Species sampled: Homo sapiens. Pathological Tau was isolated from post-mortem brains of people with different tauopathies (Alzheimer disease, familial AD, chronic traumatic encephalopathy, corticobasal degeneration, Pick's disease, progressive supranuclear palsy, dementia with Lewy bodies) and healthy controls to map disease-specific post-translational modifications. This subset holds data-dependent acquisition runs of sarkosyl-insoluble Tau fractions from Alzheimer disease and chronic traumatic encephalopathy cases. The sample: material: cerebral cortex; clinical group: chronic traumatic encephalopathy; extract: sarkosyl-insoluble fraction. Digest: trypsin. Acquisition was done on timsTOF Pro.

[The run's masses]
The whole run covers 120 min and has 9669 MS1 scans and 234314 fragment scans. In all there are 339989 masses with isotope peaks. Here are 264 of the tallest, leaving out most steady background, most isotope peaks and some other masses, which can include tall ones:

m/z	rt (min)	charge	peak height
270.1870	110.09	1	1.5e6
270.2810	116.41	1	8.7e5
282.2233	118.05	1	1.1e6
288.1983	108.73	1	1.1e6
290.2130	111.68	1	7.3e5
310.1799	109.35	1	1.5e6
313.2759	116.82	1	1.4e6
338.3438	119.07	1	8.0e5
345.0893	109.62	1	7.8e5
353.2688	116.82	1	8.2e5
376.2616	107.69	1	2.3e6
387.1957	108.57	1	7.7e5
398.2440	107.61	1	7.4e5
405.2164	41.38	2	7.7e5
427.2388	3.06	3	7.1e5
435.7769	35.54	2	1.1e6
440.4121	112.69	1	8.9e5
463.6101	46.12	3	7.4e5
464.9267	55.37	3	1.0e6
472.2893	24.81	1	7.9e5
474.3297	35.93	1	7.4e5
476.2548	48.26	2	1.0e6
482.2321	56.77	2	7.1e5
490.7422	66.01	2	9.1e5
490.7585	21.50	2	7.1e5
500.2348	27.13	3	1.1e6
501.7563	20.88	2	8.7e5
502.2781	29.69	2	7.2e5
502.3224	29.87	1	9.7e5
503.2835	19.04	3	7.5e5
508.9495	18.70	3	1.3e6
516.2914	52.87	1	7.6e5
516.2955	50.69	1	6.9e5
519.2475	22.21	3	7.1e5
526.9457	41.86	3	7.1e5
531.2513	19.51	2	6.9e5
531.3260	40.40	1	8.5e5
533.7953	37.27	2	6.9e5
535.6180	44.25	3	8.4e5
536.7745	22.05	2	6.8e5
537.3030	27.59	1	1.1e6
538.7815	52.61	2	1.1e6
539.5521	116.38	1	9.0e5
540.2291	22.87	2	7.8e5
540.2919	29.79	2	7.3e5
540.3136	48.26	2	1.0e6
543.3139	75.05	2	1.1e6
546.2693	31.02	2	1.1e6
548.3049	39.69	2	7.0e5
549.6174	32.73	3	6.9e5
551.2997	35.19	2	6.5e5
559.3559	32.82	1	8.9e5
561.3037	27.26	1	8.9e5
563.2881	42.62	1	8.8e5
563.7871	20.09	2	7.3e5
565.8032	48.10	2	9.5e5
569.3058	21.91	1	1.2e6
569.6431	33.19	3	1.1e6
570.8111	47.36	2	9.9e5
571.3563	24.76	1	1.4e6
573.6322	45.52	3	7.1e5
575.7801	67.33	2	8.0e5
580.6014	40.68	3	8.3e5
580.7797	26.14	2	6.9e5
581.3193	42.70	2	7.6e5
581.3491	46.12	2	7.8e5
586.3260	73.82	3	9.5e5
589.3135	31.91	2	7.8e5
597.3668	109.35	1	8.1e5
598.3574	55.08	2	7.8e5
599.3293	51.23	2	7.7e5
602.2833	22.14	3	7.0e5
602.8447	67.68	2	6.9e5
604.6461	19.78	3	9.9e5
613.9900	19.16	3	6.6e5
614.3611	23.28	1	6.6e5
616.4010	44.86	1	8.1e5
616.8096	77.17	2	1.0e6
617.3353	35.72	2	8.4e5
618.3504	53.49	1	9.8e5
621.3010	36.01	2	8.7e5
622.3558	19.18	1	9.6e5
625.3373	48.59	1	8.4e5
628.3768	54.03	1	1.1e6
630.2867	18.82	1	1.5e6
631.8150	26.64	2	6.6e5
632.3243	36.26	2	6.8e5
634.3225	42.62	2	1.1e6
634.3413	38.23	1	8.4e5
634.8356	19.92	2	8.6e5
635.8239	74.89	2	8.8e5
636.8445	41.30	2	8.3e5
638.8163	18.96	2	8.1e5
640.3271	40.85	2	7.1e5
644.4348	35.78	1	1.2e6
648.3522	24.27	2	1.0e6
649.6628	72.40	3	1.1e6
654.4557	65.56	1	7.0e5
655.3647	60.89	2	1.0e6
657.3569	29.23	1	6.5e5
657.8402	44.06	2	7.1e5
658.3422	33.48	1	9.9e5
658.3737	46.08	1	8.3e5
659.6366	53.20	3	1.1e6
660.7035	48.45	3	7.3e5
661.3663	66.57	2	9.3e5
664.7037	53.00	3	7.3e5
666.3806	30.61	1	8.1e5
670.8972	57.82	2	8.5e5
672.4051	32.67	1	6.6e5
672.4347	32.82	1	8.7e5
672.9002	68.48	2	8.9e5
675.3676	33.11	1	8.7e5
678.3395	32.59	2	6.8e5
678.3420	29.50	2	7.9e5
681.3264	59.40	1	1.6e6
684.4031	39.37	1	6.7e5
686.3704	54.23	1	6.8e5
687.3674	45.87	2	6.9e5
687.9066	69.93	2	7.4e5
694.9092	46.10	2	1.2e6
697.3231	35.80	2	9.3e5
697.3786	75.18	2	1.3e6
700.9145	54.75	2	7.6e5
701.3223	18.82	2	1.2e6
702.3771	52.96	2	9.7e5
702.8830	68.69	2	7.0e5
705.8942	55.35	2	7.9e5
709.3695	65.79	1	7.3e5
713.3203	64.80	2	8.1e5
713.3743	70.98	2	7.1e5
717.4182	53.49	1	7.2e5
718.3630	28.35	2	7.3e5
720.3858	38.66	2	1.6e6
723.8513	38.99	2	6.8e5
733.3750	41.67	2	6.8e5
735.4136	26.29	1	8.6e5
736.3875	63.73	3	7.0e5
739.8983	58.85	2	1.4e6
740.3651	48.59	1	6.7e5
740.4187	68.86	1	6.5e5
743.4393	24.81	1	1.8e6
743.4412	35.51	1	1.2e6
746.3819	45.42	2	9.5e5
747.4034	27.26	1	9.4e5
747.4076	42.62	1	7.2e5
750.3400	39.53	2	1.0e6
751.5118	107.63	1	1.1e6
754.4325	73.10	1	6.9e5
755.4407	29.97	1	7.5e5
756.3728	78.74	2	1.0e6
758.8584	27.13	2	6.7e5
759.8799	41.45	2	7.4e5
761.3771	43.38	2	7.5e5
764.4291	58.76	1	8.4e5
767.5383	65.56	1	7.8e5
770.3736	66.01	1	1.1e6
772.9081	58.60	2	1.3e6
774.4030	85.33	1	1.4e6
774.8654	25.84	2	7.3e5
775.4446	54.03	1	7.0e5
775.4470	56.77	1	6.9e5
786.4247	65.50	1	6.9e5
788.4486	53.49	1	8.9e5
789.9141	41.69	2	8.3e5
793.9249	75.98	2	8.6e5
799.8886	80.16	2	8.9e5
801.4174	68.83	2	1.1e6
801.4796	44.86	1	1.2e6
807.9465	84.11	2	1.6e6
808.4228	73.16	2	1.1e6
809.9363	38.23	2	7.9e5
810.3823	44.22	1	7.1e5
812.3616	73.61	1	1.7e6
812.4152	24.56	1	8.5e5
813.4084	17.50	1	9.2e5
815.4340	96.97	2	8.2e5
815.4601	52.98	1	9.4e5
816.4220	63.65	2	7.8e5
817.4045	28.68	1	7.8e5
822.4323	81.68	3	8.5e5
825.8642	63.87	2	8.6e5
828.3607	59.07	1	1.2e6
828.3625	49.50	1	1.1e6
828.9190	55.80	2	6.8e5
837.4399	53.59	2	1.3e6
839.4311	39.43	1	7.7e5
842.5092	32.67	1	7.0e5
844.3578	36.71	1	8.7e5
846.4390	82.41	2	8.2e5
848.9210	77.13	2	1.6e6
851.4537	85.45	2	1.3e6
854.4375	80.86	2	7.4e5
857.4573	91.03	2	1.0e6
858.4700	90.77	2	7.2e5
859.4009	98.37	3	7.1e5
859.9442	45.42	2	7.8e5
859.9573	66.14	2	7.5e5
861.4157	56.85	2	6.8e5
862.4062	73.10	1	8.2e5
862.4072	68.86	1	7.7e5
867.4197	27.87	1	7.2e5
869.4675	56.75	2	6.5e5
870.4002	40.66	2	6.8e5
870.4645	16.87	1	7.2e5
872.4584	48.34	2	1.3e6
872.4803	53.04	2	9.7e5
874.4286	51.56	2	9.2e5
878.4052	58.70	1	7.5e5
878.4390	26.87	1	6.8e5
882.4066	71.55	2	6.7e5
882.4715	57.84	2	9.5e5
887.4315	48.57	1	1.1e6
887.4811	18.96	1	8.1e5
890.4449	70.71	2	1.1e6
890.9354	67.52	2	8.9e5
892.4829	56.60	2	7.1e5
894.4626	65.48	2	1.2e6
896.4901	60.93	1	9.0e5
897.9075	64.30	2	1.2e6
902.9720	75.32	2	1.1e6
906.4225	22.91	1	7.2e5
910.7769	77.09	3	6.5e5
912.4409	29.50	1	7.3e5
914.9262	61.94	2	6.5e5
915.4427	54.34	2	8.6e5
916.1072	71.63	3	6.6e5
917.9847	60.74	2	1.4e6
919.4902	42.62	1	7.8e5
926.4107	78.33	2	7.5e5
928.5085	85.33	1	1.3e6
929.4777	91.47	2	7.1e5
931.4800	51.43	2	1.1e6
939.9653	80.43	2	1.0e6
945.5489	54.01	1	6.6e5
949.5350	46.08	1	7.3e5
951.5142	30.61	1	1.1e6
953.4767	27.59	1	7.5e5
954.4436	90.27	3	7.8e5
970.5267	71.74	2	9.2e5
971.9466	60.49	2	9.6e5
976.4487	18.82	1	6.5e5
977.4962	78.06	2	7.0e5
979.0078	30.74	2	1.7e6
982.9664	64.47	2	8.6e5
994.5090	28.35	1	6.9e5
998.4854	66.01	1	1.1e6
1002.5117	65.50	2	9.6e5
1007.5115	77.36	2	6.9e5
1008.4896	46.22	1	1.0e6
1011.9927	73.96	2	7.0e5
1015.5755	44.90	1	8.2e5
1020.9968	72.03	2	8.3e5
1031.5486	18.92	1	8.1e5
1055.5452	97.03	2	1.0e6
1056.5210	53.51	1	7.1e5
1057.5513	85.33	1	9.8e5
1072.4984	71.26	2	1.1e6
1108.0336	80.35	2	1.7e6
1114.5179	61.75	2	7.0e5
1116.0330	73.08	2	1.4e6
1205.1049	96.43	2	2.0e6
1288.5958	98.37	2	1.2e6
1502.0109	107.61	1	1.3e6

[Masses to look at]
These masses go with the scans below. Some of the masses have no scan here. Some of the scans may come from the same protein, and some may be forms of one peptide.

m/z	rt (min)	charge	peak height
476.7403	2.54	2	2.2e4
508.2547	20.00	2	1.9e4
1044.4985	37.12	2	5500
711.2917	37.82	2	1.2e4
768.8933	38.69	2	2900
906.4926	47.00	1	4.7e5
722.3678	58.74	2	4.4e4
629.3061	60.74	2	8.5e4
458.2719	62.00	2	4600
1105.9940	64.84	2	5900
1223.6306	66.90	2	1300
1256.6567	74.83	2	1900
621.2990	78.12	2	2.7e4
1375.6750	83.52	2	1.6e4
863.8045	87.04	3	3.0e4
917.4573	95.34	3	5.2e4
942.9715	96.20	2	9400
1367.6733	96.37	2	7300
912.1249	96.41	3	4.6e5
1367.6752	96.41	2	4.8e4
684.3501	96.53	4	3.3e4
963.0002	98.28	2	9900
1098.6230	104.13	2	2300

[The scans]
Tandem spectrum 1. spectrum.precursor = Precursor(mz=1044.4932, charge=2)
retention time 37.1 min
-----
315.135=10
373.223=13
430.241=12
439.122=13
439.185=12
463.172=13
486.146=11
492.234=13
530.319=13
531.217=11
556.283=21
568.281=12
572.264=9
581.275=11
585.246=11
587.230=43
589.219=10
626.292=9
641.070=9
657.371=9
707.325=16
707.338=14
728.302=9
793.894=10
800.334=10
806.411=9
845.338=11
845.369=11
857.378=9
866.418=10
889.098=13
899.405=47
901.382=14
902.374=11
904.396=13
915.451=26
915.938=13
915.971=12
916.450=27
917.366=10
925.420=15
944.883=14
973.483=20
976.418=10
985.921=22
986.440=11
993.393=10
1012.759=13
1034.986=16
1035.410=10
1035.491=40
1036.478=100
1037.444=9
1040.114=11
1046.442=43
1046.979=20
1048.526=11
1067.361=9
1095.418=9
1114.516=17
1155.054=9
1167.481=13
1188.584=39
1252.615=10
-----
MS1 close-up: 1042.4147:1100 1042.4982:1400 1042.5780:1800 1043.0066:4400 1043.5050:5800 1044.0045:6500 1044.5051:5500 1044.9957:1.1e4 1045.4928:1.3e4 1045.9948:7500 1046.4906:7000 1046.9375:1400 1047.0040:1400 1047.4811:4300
Fragment matches: 373.223 y3 +PTR; 430.241 y4 +G; 657.371 y6 +QV; 1188.584 y11; 915.451 y18^2+; 585.246 b6; 800.334 b9 +GSA; 899.405 b10 +V; 986.440 b11 +S; 793.894 y16-17^2+; 1034.986 precursor-18^2+; 1035.491 precursor-17^2+
Plausible peptides: {"GAEPETGSAVSAAQC(+71.04)QVGPTR isolated at M+1": 0.55, "another sequence or form": 0.45}
Source protein: Translation initiation factor eIF2B subunit delta (EIF2B4, Q9UI10), if the peptide is right

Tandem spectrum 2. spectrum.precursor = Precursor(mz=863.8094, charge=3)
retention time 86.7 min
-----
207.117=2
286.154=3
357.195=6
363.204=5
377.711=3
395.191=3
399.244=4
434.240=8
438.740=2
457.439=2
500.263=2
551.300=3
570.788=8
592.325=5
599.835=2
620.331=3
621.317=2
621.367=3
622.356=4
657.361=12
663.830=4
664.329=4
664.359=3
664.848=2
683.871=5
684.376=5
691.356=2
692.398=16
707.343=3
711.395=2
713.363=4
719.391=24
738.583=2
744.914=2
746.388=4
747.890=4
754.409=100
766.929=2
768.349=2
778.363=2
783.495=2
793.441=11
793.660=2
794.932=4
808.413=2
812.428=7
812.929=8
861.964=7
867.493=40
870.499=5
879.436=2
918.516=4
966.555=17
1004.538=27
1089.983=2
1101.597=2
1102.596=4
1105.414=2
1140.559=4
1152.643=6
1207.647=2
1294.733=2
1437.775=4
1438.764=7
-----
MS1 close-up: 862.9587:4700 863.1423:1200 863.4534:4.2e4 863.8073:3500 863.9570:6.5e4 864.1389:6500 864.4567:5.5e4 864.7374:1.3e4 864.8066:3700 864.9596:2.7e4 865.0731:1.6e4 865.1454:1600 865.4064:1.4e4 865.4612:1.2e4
Fragment matches: 657.361 y7; 754.409 y8 +P; 377.711 y8^2+; 867.493 y9 +I; 966.555 y10 +V; 1152.643 y11 +W; 744.914 y15^2+; 793.441 y16^2+ +P; 621.367 b6; 692.398 b7 +A; 1004.538 b11; 1101.597 b12 +P; 1437.775 b16; 286.154 int(WV); 357.195 int(AWV); 363.204 int(APPP); 395.191 int(APPE); 434.240 int(PPPAA)
Plausible peptides: {"LLAPPEAPGSAPPPAAWVIPGPTTGPK": 0.90}
Source protein: Calmodulin-regulated spectrin-associated protein 3 (CAMSAP3, Q9P1Y5)

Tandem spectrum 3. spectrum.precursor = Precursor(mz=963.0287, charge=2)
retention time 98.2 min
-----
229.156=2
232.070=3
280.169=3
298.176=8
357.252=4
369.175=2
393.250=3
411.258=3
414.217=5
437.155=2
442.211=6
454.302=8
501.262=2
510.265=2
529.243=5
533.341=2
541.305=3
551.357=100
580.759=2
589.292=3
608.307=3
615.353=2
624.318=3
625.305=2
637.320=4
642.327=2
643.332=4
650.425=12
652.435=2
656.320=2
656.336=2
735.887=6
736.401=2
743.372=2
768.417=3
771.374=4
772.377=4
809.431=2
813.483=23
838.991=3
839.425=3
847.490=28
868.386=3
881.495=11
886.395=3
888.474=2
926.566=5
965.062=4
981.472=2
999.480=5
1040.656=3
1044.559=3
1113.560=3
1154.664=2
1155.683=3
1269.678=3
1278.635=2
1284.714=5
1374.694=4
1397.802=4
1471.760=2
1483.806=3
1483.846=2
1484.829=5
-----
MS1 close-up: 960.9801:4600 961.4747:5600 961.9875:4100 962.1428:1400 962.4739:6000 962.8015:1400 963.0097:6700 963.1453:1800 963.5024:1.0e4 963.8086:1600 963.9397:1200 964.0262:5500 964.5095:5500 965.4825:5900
Fragment matches: 357.252 y3 +PLK; 454.302 y4 +P; 551.357 y5 +P; 650.425 y6 +V; 813.483 y7 +Y; 926.566 y8 +L; 1154.664 y10 +DL; 1483.846 y13 +SLE; 847.490 y15^2+ +PL; 442.211 b4; 529.243 b5 +S; 642.327 b6 +L; 771.374 b7 +E; 886.395 b8 +D; 999.480 b9 +L; 1374.694 b12 +LYV; 1471.760 b13 +P; 838.991 y15-17^2+; 624.318 b6-18; 868.386 b8-18; 981.472 b9-18; 414.217 a4; 743.372 a7; 298.176 int(PLS); 411.258 int(PLSL)
Plausible peptides: {"GC(+71.04)PLSLEDLLYVPPPLK": 0.99}
Source protein: Calmodulin-regulated spectrin-associated protein 3 (CAMSAP3, Q9P1Y5)

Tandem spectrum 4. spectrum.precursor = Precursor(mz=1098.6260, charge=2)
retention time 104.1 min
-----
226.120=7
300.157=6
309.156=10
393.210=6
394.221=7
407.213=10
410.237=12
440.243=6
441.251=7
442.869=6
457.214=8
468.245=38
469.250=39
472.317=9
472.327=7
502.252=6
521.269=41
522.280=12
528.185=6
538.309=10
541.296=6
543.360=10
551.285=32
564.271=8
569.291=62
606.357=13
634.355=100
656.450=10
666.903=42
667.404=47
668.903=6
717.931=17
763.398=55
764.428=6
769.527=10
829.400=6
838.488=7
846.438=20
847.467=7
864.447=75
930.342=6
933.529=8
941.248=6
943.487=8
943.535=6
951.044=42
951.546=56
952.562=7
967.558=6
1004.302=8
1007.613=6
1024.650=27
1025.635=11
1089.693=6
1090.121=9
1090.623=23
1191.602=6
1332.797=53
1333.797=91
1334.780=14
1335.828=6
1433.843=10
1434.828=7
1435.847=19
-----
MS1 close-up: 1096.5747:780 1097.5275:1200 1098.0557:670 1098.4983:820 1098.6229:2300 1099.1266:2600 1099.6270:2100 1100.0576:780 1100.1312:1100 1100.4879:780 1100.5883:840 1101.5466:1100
Fragment matches: 472.327 y4; 543.360 y5 +A; 656.450 y6 +L; 769.527 y7 +L; 1024.650 y10 +PSA; 1332.797 y13 +PPN; 666.903 y13^2+; 1433.843 y14 +T; 838.488 y16^2+ +LE; 951.044 y18^2+ +PQ; 393.210 b4; 521.269 b5 +Q; 634.355 b6 +L; 763.398 b7 +E; 864.447 b8 +T; 846.438 b8-18; 943.487 b9-18; 606.357 a6; 226.120 int(PQ); 309.156 int(PPN); 410.237 int(ALPQ); 468.245 int(PQLE); 569.291 int(PQLET); 667.404 y13^2+ 13C; 951.546 y18^2+ 13C
Plausible peptides: {"(-17.03)-QALPQLETPPNPSALLALLAR": 0.99}
Source protein: Calmodulin-regulated spectrin-associated protein 3 (CAMSAP3, Q9P1Y5)

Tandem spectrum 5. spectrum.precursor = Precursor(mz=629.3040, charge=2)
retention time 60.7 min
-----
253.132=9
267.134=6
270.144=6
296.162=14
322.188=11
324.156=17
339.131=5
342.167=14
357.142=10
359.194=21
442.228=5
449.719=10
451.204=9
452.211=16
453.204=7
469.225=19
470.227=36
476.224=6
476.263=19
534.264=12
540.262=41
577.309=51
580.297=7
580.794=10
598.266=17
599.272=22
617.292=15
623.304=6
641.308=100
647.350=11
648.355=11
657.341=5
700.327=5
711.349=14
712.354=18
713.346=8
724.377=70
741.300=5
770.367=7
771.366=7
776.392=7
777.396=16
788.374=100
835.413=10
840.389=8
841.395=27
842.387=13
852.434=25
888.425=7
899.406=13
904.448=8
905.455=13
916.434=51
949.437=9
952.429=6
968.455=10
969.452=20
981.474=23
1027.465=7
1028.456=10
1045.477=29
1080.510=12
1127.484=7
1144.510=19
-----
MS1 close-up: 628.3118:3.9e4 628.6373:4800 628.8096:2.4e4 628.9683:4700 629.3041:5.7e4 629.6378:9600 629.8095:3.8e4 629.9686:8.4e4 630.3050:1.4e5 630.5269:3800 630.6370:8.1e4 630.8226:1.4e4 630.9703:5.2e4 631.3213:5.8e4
Fragment matches: 322.188 y2 +FR; 469.225 y3 +M(+15.99); 540.262 y4 +A; 641.308 y5 +T; 788.374 y6 +F; 916.434 y7 +Q; 1045.477 y8 +E; 342.167 b3 +(+26.02)-VSE; 470.227 b4 +Q; 617.292 b5 +F; 476.263 y4-64; 577.309 y5-64; 623.304 y5-18; 724.377 y6-64; 770.367 y6-18; 852.434 y7-64; 899.406 y7-17; 449.719 y7-18^2+; 981.474 y8-64; 1027.465 y8-18; 1028.456 y8-17; 324.156 b3-18; 452.211 b4-18; 453.204 b4-17; 700.327 b6-18; 771.366 b7-18; 442.228 a4
Plausible peptides: {"(+26.02)-VSEQFTAM(+15.99)FR": 0.90}
Source protein: Tubulin beta-8 chain (TUBB8, Q3ZCM7) (or a close relative)

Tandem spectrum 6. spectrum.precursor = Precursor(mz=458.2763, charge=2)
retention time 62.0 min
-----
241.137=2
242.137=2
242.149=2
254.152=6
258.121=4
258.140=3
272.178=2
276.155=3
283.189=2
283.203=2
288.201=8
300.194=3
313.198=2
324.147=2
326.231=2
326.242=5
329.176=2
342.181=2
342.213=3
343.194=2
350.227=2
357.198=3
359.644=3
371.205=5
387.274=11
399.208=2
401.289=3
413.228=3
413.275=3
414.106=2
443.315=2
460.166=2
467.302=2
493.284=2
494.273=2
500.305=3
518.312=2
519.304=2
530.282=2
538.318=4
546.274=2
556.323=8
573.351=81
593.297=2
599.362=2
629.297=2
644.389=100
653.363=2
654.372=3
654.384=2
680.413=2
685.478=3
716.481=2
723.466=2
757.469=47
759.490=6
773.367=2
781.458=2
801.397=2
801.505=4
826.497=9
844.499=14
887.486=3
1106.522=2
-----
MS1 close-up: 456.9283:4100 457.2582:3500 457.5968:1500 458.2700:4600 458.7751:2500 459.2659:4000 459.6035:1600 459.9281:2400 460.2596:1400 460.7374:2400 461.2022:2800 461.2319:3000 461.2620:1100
Fragment matches: 288.201 y2 +LR; 387.274 y3 +V; 573.351 y4 +W; 644.389 y5 +A; 757.469 y6 +L; 844.499 y7 +S; 343.194 b4; 556.323 y4-17; 826.497 y7-18; 254.152 b3-18; 258.121 int(AW); 371.205 int(LAW)
Plausible peptides: {"ASLAWVLR": 0.99}
Source protein: Calmodulin-regulated spectrin-associated protein 3 (CAMSAP3, Q9P1Y5)

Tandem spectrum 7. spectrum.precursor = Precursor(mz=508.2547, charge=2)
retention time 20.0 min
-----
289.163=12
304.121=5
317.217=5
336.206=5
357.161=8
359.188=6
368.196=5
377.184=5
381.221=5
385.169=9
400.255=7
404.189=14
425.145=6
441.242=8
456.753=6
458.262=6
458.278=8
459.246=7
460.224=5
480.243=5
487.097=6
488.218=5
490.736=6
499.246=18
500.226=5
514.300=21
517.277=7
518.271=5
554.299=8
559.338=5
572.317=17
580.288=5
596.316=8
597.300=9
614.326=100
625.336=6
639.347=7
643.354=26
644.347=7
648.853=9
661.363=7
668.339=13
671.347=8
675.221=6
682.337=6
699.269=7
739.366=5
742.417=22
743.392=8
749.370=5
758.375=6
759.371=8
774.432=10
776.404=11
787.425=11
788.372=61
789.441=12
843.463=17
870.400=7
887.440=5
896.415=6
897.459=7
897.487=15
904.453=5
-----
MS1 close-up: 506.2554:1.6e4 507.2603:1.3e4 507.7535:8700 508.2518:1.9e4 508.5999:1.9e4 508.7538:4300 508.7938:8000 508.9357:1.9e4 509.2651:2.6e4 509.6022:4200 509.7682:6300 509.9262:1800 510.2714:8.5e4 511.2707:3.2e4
Fragment matches: 289.163 y2 +NR; 404.189 y3 +D; 517.277 y4 +L; 614.326 y5 +P; 788.372 y6 +C(+71.04); 887.440 y7 +V; 596.316 y5-18; 597.300 y5-17; 499.246 precursor-18^2+
Plausible peptides: {"QVC(+71.04)PLDNR": 0.99}
Source protein: E3 ubiquitin-protein ligase RBX1 (RBX1, P62877)

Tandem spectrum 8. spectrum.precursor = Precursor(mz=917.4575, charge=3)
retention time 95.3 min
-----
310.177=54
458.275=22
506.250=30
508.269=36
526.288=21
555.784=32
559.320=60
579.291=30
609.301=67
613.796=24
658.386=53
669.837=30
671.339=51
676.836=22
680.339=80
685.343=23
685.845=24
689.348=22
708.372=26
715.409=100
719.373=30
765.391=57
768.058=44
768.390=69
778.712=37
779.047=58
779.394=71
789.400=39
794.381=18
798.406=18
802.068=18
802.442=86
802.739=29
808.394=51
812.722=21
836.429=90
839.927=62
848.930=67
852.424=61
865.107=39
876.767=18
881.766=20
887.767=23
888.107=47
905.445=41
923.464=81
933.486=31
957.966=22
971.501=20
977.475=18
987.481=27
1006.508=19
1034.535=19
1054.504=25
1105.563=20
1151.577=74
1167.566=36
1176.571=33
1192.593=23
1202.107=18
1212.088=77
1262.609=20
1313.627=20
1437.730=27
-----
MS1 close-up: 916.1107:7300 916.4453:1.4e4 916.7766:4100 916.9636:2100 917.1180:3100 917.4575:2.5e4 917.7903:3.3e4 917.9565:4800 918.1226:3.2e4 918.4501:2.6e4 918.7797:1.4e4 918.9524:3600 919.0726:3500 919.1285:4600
Fragment matches: 1054.504 y9; 613.796 y11^2+ +AT; 1313.627 y12 +S; 1212.088 y22^2+; 808.394 y22^3+; 1262.609 y23^2+ +T; 526.288 b5; 689.348 b6 +Y; 669.837 b12^2+; 1437.730 b13 +V; 719.373 b13^2+; 798.406 b15^2+ +SA; 848.930 b16^2+ +T; 310.177 b3-18; 671.339 b6-18; 789.400 b15-18^2+; 839.927 b16-18^2+
Plausible peptides: {"LP(+15.99)TPTYGDLNHLVSATM(+15.99)SGVTTC(+71.04)LR": 0.40, "another sequence or form": 0.60}
Source protein: Tubulin beta-8 chain (TUBB8, Q3ZCM7) (or a close relative), if the peptide is right

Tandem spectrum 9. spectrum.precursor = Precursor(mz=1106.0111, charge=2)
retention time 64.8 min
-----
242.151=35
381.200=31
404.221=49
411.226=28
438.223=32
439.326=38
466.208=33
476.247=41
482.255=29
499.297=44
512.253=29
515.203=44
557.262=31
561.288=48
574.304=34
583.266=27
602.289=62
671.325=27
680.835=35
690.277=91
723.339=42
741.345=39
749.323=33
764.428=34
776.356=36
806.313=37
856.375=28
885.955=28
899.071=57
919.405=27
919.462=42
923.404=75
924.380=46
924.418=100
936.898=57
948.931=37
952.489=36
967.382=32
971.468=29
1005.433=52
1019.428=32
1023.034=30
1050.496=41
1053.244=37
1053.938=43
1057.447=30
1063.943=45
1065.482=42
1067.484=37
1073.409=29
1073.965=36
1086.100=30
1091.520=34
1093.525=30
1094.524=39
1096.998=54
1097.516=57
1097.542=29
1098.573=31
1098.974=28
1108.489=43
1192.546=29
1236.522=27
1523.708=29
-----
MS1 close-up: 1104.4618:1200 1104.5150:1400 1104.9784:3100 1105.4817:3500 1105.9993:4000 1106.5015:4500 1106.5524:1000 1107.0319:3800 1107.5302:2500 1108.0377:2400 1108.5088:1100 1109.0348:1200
Fragment matches: 476.247 y4; 923.404 y7 +WNM(+15.99); 1093.525 y9 +AV; 242.151 b2 +QL; 602.289 b5 +VSC(+71.04); 776.356 b7 +SS; 1005.433 b10 +DGG; 411.226 b4-17; 671.325 b6-18; 574.304 a5; 1096.998 precursor-18^2+; 1097.516 precursor-17^2+; 1094.524 y9 13C
Plausible peptides: {"QLVSC(+71.04)SSDGGIAVWNM(+15.99)DVSR": 0.90}
Source protein: WD repeat and FYVE domain-containing protein 1 (WDFY1, Q8IWB7)

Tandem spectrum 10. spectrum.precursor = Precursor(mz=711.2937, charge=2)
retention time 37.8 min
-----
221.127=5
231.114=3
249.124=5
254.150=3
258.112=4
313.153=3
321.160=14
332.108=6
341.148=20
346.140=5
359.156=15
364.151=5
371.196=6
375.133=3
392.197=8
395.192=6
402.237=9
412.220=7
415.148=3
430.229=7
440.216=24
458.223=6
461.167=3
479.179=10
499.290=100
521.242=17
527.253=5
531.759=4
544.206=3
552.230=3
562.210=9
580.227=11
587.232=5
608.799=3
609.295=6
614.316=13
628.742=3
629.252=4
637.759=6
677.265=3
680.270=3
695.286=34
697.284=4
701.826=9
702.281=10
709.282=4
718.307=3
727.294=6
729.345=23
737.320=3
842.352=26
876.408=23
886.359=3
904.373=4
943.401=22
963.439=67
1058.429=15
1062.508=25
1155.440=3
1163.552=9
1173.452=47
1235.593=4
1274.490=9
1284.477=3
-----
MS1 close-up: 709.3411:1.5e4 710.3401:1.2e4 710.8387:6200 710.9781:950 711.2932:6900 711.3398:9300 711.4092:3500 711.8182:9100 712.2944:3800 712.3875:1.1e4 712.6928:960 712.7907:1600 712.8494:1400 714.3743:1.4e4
Fragment matches: 321.160 y2 +C(+71.04)K; 392.197 y3 +A; 521.242 y4 +E; 695.286 y5 +C(+71.04); 842.352 y6 +F; 943.401 y7 +T; 1058.429 y8 +D; 1173.452 y9 +D; 587.232 y9^2+; 1274.490 y10 +T; 637.759 y10^2+; 249.124 b2 +FT; 364.151 b3 +D; 479.179 b4 +D; 580.227 b5 +T; 727.294 b6 +F; 1155.440 y9-18; 231.114 b2-18; 346.140 b3-18; 461.167 b4-18; 562.210 b5-18; 709.282 b6-18; 221.127 a2; 552.230 a5; 702.281 precursor-18^2+; 332.108 int(TDD); 375.133 int(C(+71.04)EA)
Plausible peptides: {"FTDDTFC(+71.04)EAC(+71.04)K": 0.99}
Source protein: Ras-related protein Rab-12 (RAB12, Q6IQ22)
Further peaks fit a co-eluting peptide: GEATVSFDDPPSAK (2+), giving 359.156 b4; 402.237 y4; 458.223 b5; 499.290 y5; 614.316 y6; 729.345 y7; 876.408 y8; 963.439 y9; 1062.508 y10; 1163.552 y11

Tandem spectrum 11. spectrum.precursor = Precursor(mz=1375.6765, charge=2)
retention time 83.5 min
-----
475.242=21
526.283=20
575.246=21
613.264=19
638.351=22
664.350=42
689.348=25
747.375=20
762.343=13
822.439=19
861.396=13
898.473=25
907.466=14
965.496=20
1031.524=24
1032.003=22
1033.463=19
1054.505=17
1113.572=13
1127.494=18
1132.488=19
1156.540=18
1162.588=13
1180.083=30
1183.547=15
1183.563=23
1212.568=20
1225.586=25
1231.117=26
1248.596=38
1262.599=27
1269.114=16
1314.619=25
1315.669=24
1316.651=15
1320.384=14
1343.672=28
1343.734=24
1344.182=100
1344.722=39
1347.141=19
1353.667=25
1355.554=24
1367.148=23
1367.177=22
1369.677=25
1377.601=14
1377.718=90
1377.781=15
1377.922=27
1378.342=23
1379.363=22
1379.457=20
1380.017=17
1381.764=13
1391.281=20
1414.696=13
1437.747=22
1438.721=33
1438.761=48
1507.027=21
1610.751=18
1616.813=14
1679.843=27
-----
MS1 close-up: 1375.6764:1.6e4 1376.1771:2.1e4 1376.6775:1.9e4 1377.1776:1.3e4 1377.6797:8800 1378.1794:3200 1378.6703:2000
Fragment matches: 664.350 y5; 907.466 y8 +SGV; 1054.505 y9 +M(+15.99); 1031.524 y19^2+; 1262.599 y23^2+; 526.283 b5; 689.348 b6 +Y; 861.396 b8 +GD; 1225.586 b11 +LNH; 1437.747 b13 +LV; 1162.588 y11-64; 1679.843 b16-17; 1343.672 precursor-64^2+; 1367.177 precursor-17^2+
Plausible peptides: {"LP(+15.99)TPTYGDLNHLVSATM(+15.99)SGVTTC(+71.04)LR": 0.25, "LPTP(+15.99)TYGDLNHLVSATM(+15.99)SGVTTC(+71.04)LR": 0.15, "another sequence or form": 0.60}
The peaks do not settle the modification site.
Source protein: Tubulin beta-8 chain (TUBB8, Q3ZCM7) (or a close relative), if the peptide is right

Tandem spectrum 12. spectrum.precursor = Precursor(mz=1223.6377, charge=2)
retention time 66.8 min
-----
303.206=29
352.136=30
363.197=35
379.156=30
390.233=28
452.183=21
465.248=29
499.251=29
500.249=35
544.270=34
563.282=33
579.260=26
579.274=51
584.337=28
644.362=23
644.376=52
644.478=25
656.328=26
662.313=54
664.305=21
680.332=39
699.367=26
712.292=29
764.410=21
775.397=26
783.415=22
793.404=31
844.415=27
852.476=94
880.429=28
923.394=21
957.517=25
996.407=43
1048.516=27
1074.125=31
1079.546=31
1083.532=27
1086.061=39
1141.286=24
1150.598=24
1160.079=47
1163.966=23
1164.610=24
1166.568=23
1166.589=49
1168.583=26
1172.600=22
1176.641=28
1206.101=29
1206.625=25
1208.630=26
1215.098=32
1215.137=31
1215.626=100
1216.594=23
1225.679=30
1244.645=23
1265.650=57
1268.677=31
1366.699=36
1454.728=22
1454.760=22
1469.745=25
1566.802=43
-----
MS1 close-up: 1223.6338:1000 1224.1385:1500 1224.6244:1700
Fragment matches: 303.206 y3 +GVK; 644.376 y6 +NNL; 852.476 y8 +AH; 1166.589 y11 +ANE; 1265.650 y12 +V; 1366.699 y13 +T; 1566.802 y15 +LS; 579.274 b5; 680.332 b6 +T; 793.404 b7 +L; 880.429 b8 +S; 1150.598 b22^2+; 764.410 y7-17; 662.313 b6-18; 775.397 b7-18; 1215.137 precursor-17^2+
Plausible peptides: {"IYSQSTLSLSTVANEAHNNLGVK": 0.99}
Source protein: Calmodulin-regulated spectrin-associated protein 3 (CAMSAP3, Q9P1Y5)

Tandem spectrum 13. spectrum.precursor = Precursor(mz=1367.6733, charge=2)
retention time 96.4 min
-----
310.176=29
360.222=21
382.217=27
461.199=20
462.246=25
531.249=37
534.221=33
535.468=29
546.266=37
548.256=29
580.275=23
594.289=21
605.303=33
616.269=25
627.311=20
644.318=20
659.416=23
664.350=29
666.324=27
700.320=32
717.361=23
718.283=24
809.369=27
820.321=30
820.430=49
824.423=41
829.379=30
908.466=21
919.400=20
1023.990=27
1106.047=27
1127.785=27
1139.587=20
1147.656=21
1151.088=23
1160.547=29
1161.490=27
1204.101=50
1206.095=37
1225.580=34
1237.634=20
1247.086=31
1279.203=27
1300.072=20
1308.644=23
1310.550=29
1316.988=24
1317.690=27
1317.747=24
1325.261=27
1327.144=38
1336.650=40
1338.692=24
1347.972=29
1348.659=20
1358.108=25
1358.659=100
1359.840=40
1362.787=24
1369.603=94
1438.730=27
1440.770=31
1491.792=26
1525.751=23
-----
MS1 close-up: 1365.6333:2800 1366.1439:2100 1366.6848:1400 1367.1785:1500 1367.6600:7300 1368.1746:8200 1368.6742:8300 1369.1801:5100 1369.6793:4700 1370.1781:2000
Fragment matches: 462.246 y3 +C(+71.04)LR; 664.350 y5 +TT; 820.430 y7 +GV; 1204.101 y22^2+; 1225.580 b11; 1338.692 b12 +L; 546.266 y4-17; 1491.792 y14-18; 310.176 b3-18; 1358.659 precursor-18^2+; 534.221 int(PTYGD)
Plausible peptides: {"LP(+15.99)TPTYGDLNHLVSATMSGVTTC(+71.04)LR": 0.25, "another sequence or form": 0.75}
Source protein: Tubulin beta-8 chain (TUBB8, Q3ZCM7) (or a close relative), if the peptide is right

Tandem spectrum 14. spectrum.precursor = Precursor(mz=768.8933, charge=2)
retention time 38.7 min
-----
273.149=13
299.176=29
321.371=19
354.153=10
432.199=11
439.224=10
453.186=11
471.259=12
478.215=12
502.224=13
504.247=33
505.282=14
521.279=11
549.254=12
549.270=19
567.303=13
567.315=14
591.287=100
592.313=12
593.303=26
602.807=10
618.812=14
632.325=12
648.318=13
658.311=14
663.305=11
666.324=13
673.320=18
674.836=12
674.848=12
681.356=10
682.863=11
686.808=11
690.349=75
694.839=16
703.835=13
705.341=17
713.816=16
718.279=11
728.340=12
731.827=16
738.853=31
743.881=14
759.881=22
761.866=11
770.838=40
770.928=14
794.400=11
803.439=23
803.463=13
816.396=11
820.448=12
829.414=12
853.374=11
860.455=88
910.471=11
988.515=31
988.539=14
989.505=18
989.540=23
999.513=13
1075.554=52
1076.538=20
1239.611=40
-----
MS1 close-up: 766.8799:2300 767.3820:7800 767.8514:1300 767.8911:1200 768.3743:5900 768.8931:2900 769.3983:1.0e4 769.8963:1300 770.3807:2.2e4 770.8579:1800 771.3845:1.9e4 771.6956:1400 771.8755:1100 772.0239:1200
Fragment matches: 504.247 y5; 591.287 y6 +S; 690.349 y7 +V; 803.439 y8 +L; 860.455 y9 +G; 988.515 y10 +Q; 1075.554 y11 +S; 299.176 b3 +GLQ; 549.270 b5 +YS; 673.320 y7-17; 674.836 y13-18^2+; 829.414 b8-18; 759.881 precursor-18^2+
Plausible peptides: {"GLQYSQGLVSGSNAR": 0.99}
Source protein: Translation initiation factor eIF2B subunit delta (EIF2B4, Q9UI10)

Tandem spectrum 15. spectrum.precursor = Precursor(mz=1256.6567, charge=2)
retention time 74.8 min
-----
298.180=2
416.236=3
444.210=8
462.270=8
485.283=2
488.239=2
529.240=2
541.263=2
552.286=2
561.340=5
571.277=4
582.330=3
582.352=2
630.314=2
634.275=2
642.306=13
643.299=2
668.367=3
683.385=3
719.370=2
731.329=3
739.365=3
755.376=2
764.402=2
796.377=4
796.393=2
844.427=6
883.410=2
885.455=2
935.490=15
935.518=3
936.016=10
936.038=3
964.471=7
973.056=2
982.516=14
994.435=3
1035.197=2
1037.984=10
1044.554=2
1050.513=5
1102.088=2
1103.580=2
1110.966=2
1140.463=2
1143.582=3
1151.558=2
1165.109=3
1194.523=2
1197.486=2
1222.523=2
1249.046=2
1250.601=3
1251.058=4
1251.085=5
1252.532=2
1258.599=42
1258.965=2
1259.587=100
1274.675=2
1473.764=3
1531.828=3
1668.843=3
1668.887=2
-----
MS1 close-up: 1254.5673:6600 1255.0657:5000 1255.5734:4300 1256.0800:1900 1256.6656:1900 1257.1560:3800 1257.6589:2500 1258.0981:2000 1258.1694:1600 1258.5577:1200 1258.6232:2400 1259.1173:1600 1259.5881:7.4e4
Fragment matches: 485.283 y5; 582.330 y6 +P; 683.385 y7 +T; 885.455 y9 +MA; 982.516 y10 +P; 936.016 y20^2+; 571.277 b5; 642.306 b6 +A; 739.365 b7 +P; 796.377 b8 +G; 964.471 b10 +PA; 1531.828 y16-17
Plausible peptides: {"LAQEEAPGPAPLVSAVPMATPAPAAR": 0.90}
Source protein: Calmodulin-regulated spectrin-associated protein 3 (CAMSAP3, Q9P1Y5)

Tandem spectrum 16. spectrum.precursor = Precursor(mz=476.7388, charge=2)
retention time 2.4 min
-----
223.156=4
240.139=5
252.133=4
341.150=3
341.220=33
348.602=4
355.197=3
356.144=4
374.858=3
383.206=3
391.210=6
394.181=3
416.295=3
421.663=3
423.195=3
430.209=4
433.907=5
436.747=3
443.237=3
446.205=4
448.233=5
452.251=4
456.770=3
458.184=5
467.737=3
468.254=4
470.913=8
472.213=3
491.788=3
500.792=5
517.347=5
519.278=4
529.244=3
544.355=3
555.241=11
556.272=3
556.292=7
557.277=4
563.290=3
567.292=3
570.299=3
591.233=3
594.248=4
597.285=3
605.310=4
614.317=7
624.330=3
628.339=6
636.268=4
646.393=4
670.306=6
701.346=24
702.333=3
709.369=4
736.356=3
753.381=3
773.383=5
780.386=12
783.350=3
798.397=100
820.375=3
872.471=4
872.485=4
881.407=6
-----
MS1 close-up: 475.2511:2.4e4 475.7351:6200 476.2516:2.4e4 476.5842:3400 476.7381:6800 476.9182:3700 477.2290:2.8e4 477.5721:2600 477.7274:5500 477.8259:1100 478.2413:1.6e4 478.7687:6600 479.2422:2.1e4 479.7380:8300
Fragment matches: 614.317 y5; 701.346 y6 +S; 798.397 y7 +P; 448.233 y8^2+ +P; 252.133 b3 +GPP; 597.285 y5-17; 780.386 y7-18; 467.737 precursor-18^2+
Plausible peptides: {"GPPSAPPC(+71.04)R": 0.55, "another sequence or form": 0.45}
Source protein: Cell adhesion molecule CEACAM6 (CEACAM6, P40199), if the peptide is right

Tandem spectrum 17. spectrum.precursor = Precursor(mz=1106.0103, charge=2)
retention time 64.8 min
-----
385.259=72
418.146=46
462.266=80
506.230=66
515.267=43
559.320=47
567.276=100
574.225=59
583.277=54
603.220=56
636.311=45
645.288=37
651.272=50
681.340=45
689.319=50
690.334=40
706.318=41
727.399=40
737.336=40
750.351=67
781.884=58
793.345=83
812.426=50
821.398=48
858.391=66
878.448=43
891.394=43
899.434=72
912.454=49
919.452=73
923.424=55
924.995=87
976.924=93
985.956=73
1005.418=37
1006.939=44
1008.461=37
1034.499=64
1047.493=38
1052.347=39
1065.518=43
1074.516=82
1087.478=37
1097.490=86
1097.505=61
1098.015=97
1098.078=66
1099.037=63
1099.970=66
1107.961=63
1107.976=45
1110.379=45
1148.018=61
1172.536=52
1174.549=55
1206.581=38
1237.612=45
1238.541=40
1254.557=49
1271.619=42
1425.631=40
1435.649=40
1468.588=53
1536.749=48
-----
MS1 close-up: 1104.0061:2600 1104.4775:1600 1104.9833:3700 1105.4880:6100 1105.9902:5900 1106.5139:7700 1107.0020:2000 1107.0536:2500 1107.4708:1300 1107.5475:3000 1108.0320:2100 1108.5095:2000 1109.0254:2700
Fragment matches: 1206.581 y10; 1435.649 y13 +DGG; 689.319 b6; 891.394 b8 +SD; 1005.418 b10 +GG; 976.924 y18-17^2+; 1172.536 b12-17; 1097.505 precursor-17^2+; 1098.015 precursor-17^2+ 13C
Plausible peptides: {"QLVSC(+71.04)SSDGGIAVWNM(+15.99)DVSR": 0.90}
Source protein: WD repeat and FYVE domain-containing protein 1 (WDFY1, Q8IWB7)

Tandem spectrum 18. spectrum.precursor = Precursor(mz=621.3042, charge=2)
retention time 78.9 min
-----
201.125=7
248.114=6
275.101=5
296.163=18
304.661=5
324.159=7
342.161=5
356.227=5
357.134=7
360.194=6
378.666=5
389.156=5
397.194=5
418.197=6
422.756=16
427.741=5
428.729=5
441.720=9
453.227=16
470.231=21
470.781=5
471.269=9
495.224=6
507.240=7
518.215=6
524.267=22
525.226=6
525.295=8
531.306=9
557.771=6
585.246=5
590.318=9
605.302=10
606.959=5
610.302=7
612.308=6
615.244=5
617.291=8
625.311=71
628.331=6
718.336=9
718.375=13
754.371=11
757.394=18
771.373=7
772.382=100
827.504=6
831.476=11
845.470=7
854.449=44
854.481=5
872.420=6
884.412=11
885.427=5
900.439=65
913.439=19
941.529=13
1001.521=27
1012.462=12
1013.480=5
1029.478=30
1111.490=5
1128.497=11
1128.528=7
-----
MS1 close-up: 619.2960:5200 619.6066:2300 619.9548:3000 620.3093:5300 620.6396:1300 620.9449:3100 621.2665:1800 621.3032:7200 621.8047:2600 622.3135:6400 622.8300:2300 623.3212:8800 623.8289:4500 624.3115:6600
Relative to scan 5, the neutral mass is about 16.00 Da lighter. Shared peaks include scan 5's b3, b4 and b5. Moved by the same mass: that scan's y3 to 453.227, y4 to 524.267, y5 to 625.311, y6 to 772.382, y7 to 900.439.
Fragment matches: 453.227 y3 +MFR; 524.267 y4 +A; 625.311 y5 +T; 772.382 y6 +F; 900.439 y7 +Q; 1029.478 y8 +E; 342.161 b3 +(+26.02)-VSE; 470.231 b4 +Q; 617.291 b5 +F; 718.336 b6 +T; 507.240 y4-17; 754.371 y6-18; 441.720 y7-18^2+; 1012.462 y8-17; 324.159 b3-18; 771.373 b7-18
Plausible peptides: {"(+26.02)-VSEQFTAMFR": 0.90}
Source protein: Tubulin beta-8 chain (TUBB8, Q3ZCM7) (or a close relative)

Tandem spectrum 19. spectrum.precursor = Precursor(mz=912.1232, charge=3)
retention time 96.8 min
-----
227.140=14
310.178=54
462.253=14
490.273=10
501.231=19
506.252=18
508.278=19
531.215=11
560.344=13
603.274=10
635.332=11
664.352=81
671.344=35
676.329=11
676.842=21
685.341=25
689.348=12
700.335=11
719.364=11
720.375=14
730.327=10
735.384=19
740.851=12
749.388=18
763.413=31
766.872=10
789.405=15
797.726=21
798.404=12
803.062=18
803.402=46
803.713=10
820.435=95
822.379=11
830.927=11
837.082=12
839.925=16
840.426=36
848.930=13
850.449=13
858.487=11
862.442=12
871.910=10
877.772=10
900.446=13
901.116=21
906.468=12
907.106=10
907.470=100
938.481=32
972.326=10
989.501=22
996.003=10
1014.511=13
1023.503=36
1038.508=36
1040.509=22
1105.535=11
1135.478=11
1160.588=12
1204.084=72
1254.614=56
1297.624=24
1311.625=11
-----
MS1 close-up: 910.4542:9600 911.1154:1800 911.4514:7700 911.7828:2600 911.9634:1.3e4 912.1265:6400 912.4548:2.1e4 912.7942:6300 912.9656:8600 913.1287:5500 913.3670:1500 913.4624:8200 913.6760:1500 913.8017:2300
Fragment matches: 462.253 y3 +C(+71.04)LR; 664.352 y5 +TT; 763.413 y6 +V; 820.435 y7 +G; 907.470 y8 +S; 1038.508 y9 +M; 1297.624 y12 +SAT; 1023.503 y19^2+; 1204.084 y22^2+ +PTY; 803.062 y22^3+; 1254.614 y23^2+ +T; 227.140 b2 +LP(+15.99); 689.348 b6; 719.364 b13^2+; 798.404 b15^2+ +SA; 848.930 b16^2+ +T; 803.402 y7-17; 1014.511 y19-18^2+; 310.178 b3-18; 508.278 b5-18; 671.344 b6-18; 789.405 b15-18^2+; 839.925 b16-18^2+; 840.426 b16-17^2+
Plausible peptides: {"LP(+15.99)TPTYGDLNHLVSATMSGVTTC(+71.04)LR": 0.40, "another sequence or form": 0.60}
Source protein: Tubulin beta-8 chain (TUBB8, Q3ZCM7) (or a close relative), if the peptide is right

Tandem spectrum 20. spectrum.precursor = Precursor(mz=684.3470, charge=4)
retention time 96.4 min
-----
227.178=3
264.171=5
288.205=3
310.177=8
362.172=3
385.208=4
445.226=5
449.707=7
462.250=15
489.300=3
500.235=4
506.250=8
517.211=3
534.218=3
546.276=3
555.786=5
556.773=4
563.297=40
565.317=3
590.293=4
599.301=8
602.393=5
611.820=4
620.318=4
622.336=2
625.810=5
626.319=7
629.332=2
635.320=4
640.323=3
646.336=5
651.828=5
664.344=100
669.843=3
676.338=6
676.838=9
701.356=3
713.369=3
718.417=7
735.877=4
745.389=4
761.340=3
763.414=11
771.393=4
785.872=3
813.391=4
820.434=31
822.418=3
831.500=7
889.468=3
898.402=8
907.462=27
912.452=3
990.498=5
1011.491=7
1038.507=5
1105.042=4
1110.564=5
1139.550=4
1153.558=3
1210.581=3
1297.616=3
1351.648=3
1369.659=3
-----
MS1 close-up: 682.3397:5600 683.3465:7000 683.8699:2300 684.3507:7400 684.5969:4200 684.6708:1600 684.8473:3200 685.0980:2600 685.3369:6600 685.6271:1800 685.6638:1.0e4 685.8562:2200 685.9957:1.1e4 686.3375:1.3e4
Fragment matches: 288.205 y2 +LR; 462.250 y3 +C(+71.04); 563.297 y4 +T; 664.344 y5 +T; 763.414 y6 +V; 820.434 y7 +G; 907.462 y8 +S; 1038.507 y9 +M; 1139.550 y10 +T; 1210.581 y11 +A; 1297.616 y12 +S; 1105.042 y20^2+; 669.843 b12^2+; 445.226 y3-17; 546.276 y4-17; 646.336 y5-18; 310.177 b3-18; 362.172 int(PTY); 534.218 int(PTYGD)
Plausible peptides: {"LP(+15.99)TPTYGDLNHLVSATMSGVTTC(+71.04)LR": 0.75, "LPTP(+15.99)TYGDLNHLVSATMSGVTTC(+71.04)LR": 0.10, "LPTPTYGDLNH(+15.99)LVSATMSGVTTC(+71.04)LR": 0.05, "LPTPTYGDLNHLVSATM(+15.99)SGVTTC(+71.04)LR": 0.05}
The peaks do not settle the modification site.
Source protein: Tubulin beta-8 chain (TUBB8, Q3ZCM7) (or a close relative)

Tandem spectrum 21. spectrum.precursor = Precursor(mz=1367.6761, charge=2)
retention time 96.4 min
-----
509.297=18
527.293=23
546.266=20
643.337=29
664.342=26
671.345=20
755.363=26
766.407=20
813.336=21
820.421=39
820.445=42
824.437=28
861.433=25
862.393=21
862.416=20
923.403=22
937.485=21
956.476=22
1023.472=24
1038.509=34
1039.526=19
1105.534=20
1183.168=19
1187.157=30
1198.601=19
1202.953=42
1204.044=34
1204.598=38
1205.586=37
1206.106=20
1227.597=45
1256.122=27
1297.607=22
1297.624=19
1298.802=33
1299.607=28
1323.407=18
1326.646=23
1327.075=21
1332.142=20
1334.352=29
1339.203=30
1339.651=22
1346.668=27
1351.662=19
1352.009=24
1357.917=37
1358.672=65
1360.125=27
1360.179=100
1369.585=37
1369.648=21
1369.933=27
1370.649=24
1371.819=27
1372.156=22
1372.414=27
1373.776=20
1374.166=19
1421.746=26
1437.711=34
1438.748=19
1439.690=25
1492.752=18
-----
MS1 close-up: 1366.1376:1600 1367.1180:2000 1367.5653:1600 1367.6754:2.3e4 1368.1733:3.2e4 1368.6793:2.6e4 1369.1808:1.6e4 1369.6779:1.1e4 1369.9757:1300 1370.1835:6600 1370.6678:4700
Fragment matches: 664.342 y5; 820.445 y7 +GV; 1421.746 b13; 546.266 y4-17; 1358.672 precursor-18^2+
Plausible peptides: {"LPTPTYGDLNHLVSATM(+15.99)SGVTTC(+71.04)LR": 0.55, "another sequence or form": 0.45}
Source protein: Tubulin beta-8 chain (TUBB8, Q3ZCM7) (or a close relative), if the peptide is right

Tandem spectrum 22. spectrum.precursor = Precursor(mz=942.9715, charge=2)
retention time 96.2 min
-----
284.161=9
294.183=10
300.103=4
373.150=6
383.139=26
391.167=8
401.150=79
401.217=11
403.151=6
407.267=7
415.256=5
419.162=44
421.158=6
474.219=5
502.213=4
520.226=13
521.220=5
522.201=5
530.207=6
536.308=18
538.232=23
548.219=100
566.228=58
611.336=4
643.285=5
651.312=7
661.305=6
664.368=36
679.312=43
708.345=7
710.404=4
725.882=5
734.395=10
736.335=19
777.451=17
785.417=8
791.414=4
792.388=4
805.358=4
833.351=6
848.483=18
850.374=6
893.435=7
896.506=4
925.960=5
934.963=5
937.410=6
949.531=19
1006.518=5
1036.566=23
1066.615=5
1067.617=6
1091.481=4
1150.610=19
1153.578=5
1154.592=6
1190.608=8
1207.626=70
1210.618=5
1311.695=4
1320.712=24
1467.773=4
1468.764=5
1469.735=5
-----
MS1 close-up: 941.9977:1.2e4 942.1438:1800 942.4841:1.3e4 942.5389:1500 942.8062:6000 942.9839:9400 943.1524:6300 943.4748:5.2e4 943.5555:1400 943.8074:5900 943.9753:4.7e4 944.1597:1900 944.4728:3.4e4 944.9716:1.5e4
Fragment matches: 294.183 y2 +FK; 407.267 y3 +L; 536.308 y4 +E; 664.368 y5 +Q; 777.451 y6 +I; 848.483 y7 +A; 949.531 y8 +T; 391.167 b4; 538.232 b5 +F; 651.312 b6 +I; 708.345 b7 +G; 373.150 b4-18; 520.226 b5-18; 805.358 b8-17; 1091.481 b11-17
Plausible peptides: {"MSATFIGNNTAIQELFK": 0.90}
Source protein: Tubulin beta-8 chain (TUBB8, Q3ZCM7)
Further peaks fit a co-eluting peptide: STLINSLFLTDLYPER (2+), giving 401.217 y3; 415.256 b4; 792.388 y6; 893.435 y7; 1006.518 y8

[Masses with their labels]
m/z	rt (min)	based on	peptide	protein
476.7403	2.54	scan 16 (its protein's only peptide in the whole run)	GPPSAPPC(+71.04)R (uncertain)	CEACAM6, if the peptide is right (rests on one peptide)
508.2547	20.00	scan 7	QVC(+71.04)PLDNR	RBX1
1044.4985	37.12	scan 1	GAEPETGSAVSAAQC(+71.04)QVGPTR isolated at M+1 (uncertain)	EIF2B4, if the peptide is right
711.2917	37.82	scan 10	FTDDTFC(+71.04)EAC(+71.04)K	RAB12
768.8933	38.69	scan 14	GLQYSQGLVSGSNAR	EIF2B4
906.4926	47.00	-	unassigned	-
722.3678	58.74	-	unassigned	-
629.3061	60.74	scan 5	(+26.02)-VSEQFTAM(+15.99)FR	TUBB8 (or a close relative)
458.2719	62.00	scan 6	ASLAWVLR	CAMSAP3
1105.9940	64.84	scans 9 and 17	QLVSC(+71.04)SSDGGIAVWNM(+15.99)DVSR	WDFY1
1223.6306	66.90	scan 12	IYSQSTLSLSTVANEAHNNLGVK	CAMSAP3
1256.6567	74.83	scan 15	LAQEEAPGPAPLVSAVPMATPAPAAR	CAMSAP3
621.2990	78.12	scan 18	(+26.02)-VSEQFTAMFR	TUBB8 (or a close relative)
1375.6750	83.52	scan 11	LP(+15.99)TPTYGDLNHLVSATM(+15.99)SGVTTC(+71.04)LR (only a guess)	TUBB8 (or a close relative), if the peptide is right
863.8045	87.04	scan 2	LLAPPEAPGSAPPPAAWVIPGPTTGPK	CAMSAP3
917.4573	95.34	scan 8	LP(+15.99)TPTYGDLNHLVSATM(+15.99)SGVTTC(+71.04)LR (only a guess)	TUBB8 (or a close relative), if the peptide is right
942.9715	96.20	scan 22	MSATFIGNNTAIQELFK	TUBB8
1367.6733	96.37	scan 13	LP(+15.99)TPTYGDLNHLVSATMSGVTTC(+71.04)LR (only a guess)	TUBB8 (or a close relative), if the peptide is right
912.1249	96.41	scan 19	LP(+15.99)TPTYGDLNHLVSATMSGVTTC(+71.04)LR (only a guess)	TUBB8 (or a close relative), if the peptide is right
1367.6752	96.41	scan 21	LPTPTYGDLNHLVSATM(+15.99)SGVTTC(+71.04)LR (uncertain)	TUBB8 (or a close relative), if the peptide is right
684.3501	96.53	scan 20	LP(+15.99)TPTYGDLNHLVSATMSGVTTC(+71.04)LR (site uncertain)	TUBB8 (or a close relative)
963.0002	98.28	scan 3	GC(+71.04)PLSLEDLLYVPPPLK	CAMSAP3
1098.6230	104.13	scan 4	(-17.03)-QALPQLETPPNPSALLALLAR	CAMSAP3

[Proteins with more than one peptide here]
- Scans 2, 3, 4, 6, 12 and 15: 6 peptides of Calmodulin-regulated spectrin-associated protein 3 (CAMSAP3, Q9P1Y5). These scans cover residues 36-43, 90-110, 284-300, 727-753, 938-963 and 1044-1066 of its 1249 residues.
- Scans 5, 18, 20 and 22: 3 peptides of Tubulin beta-8 chain (TUBB8, Q3ZCM7). These scans cover residues 217-241, 363-379 and 381-390 of its 444 residues. 2 of the peptides could also come from a close relative. Scans 8, 11, 13, 19 and 21 may belong here too.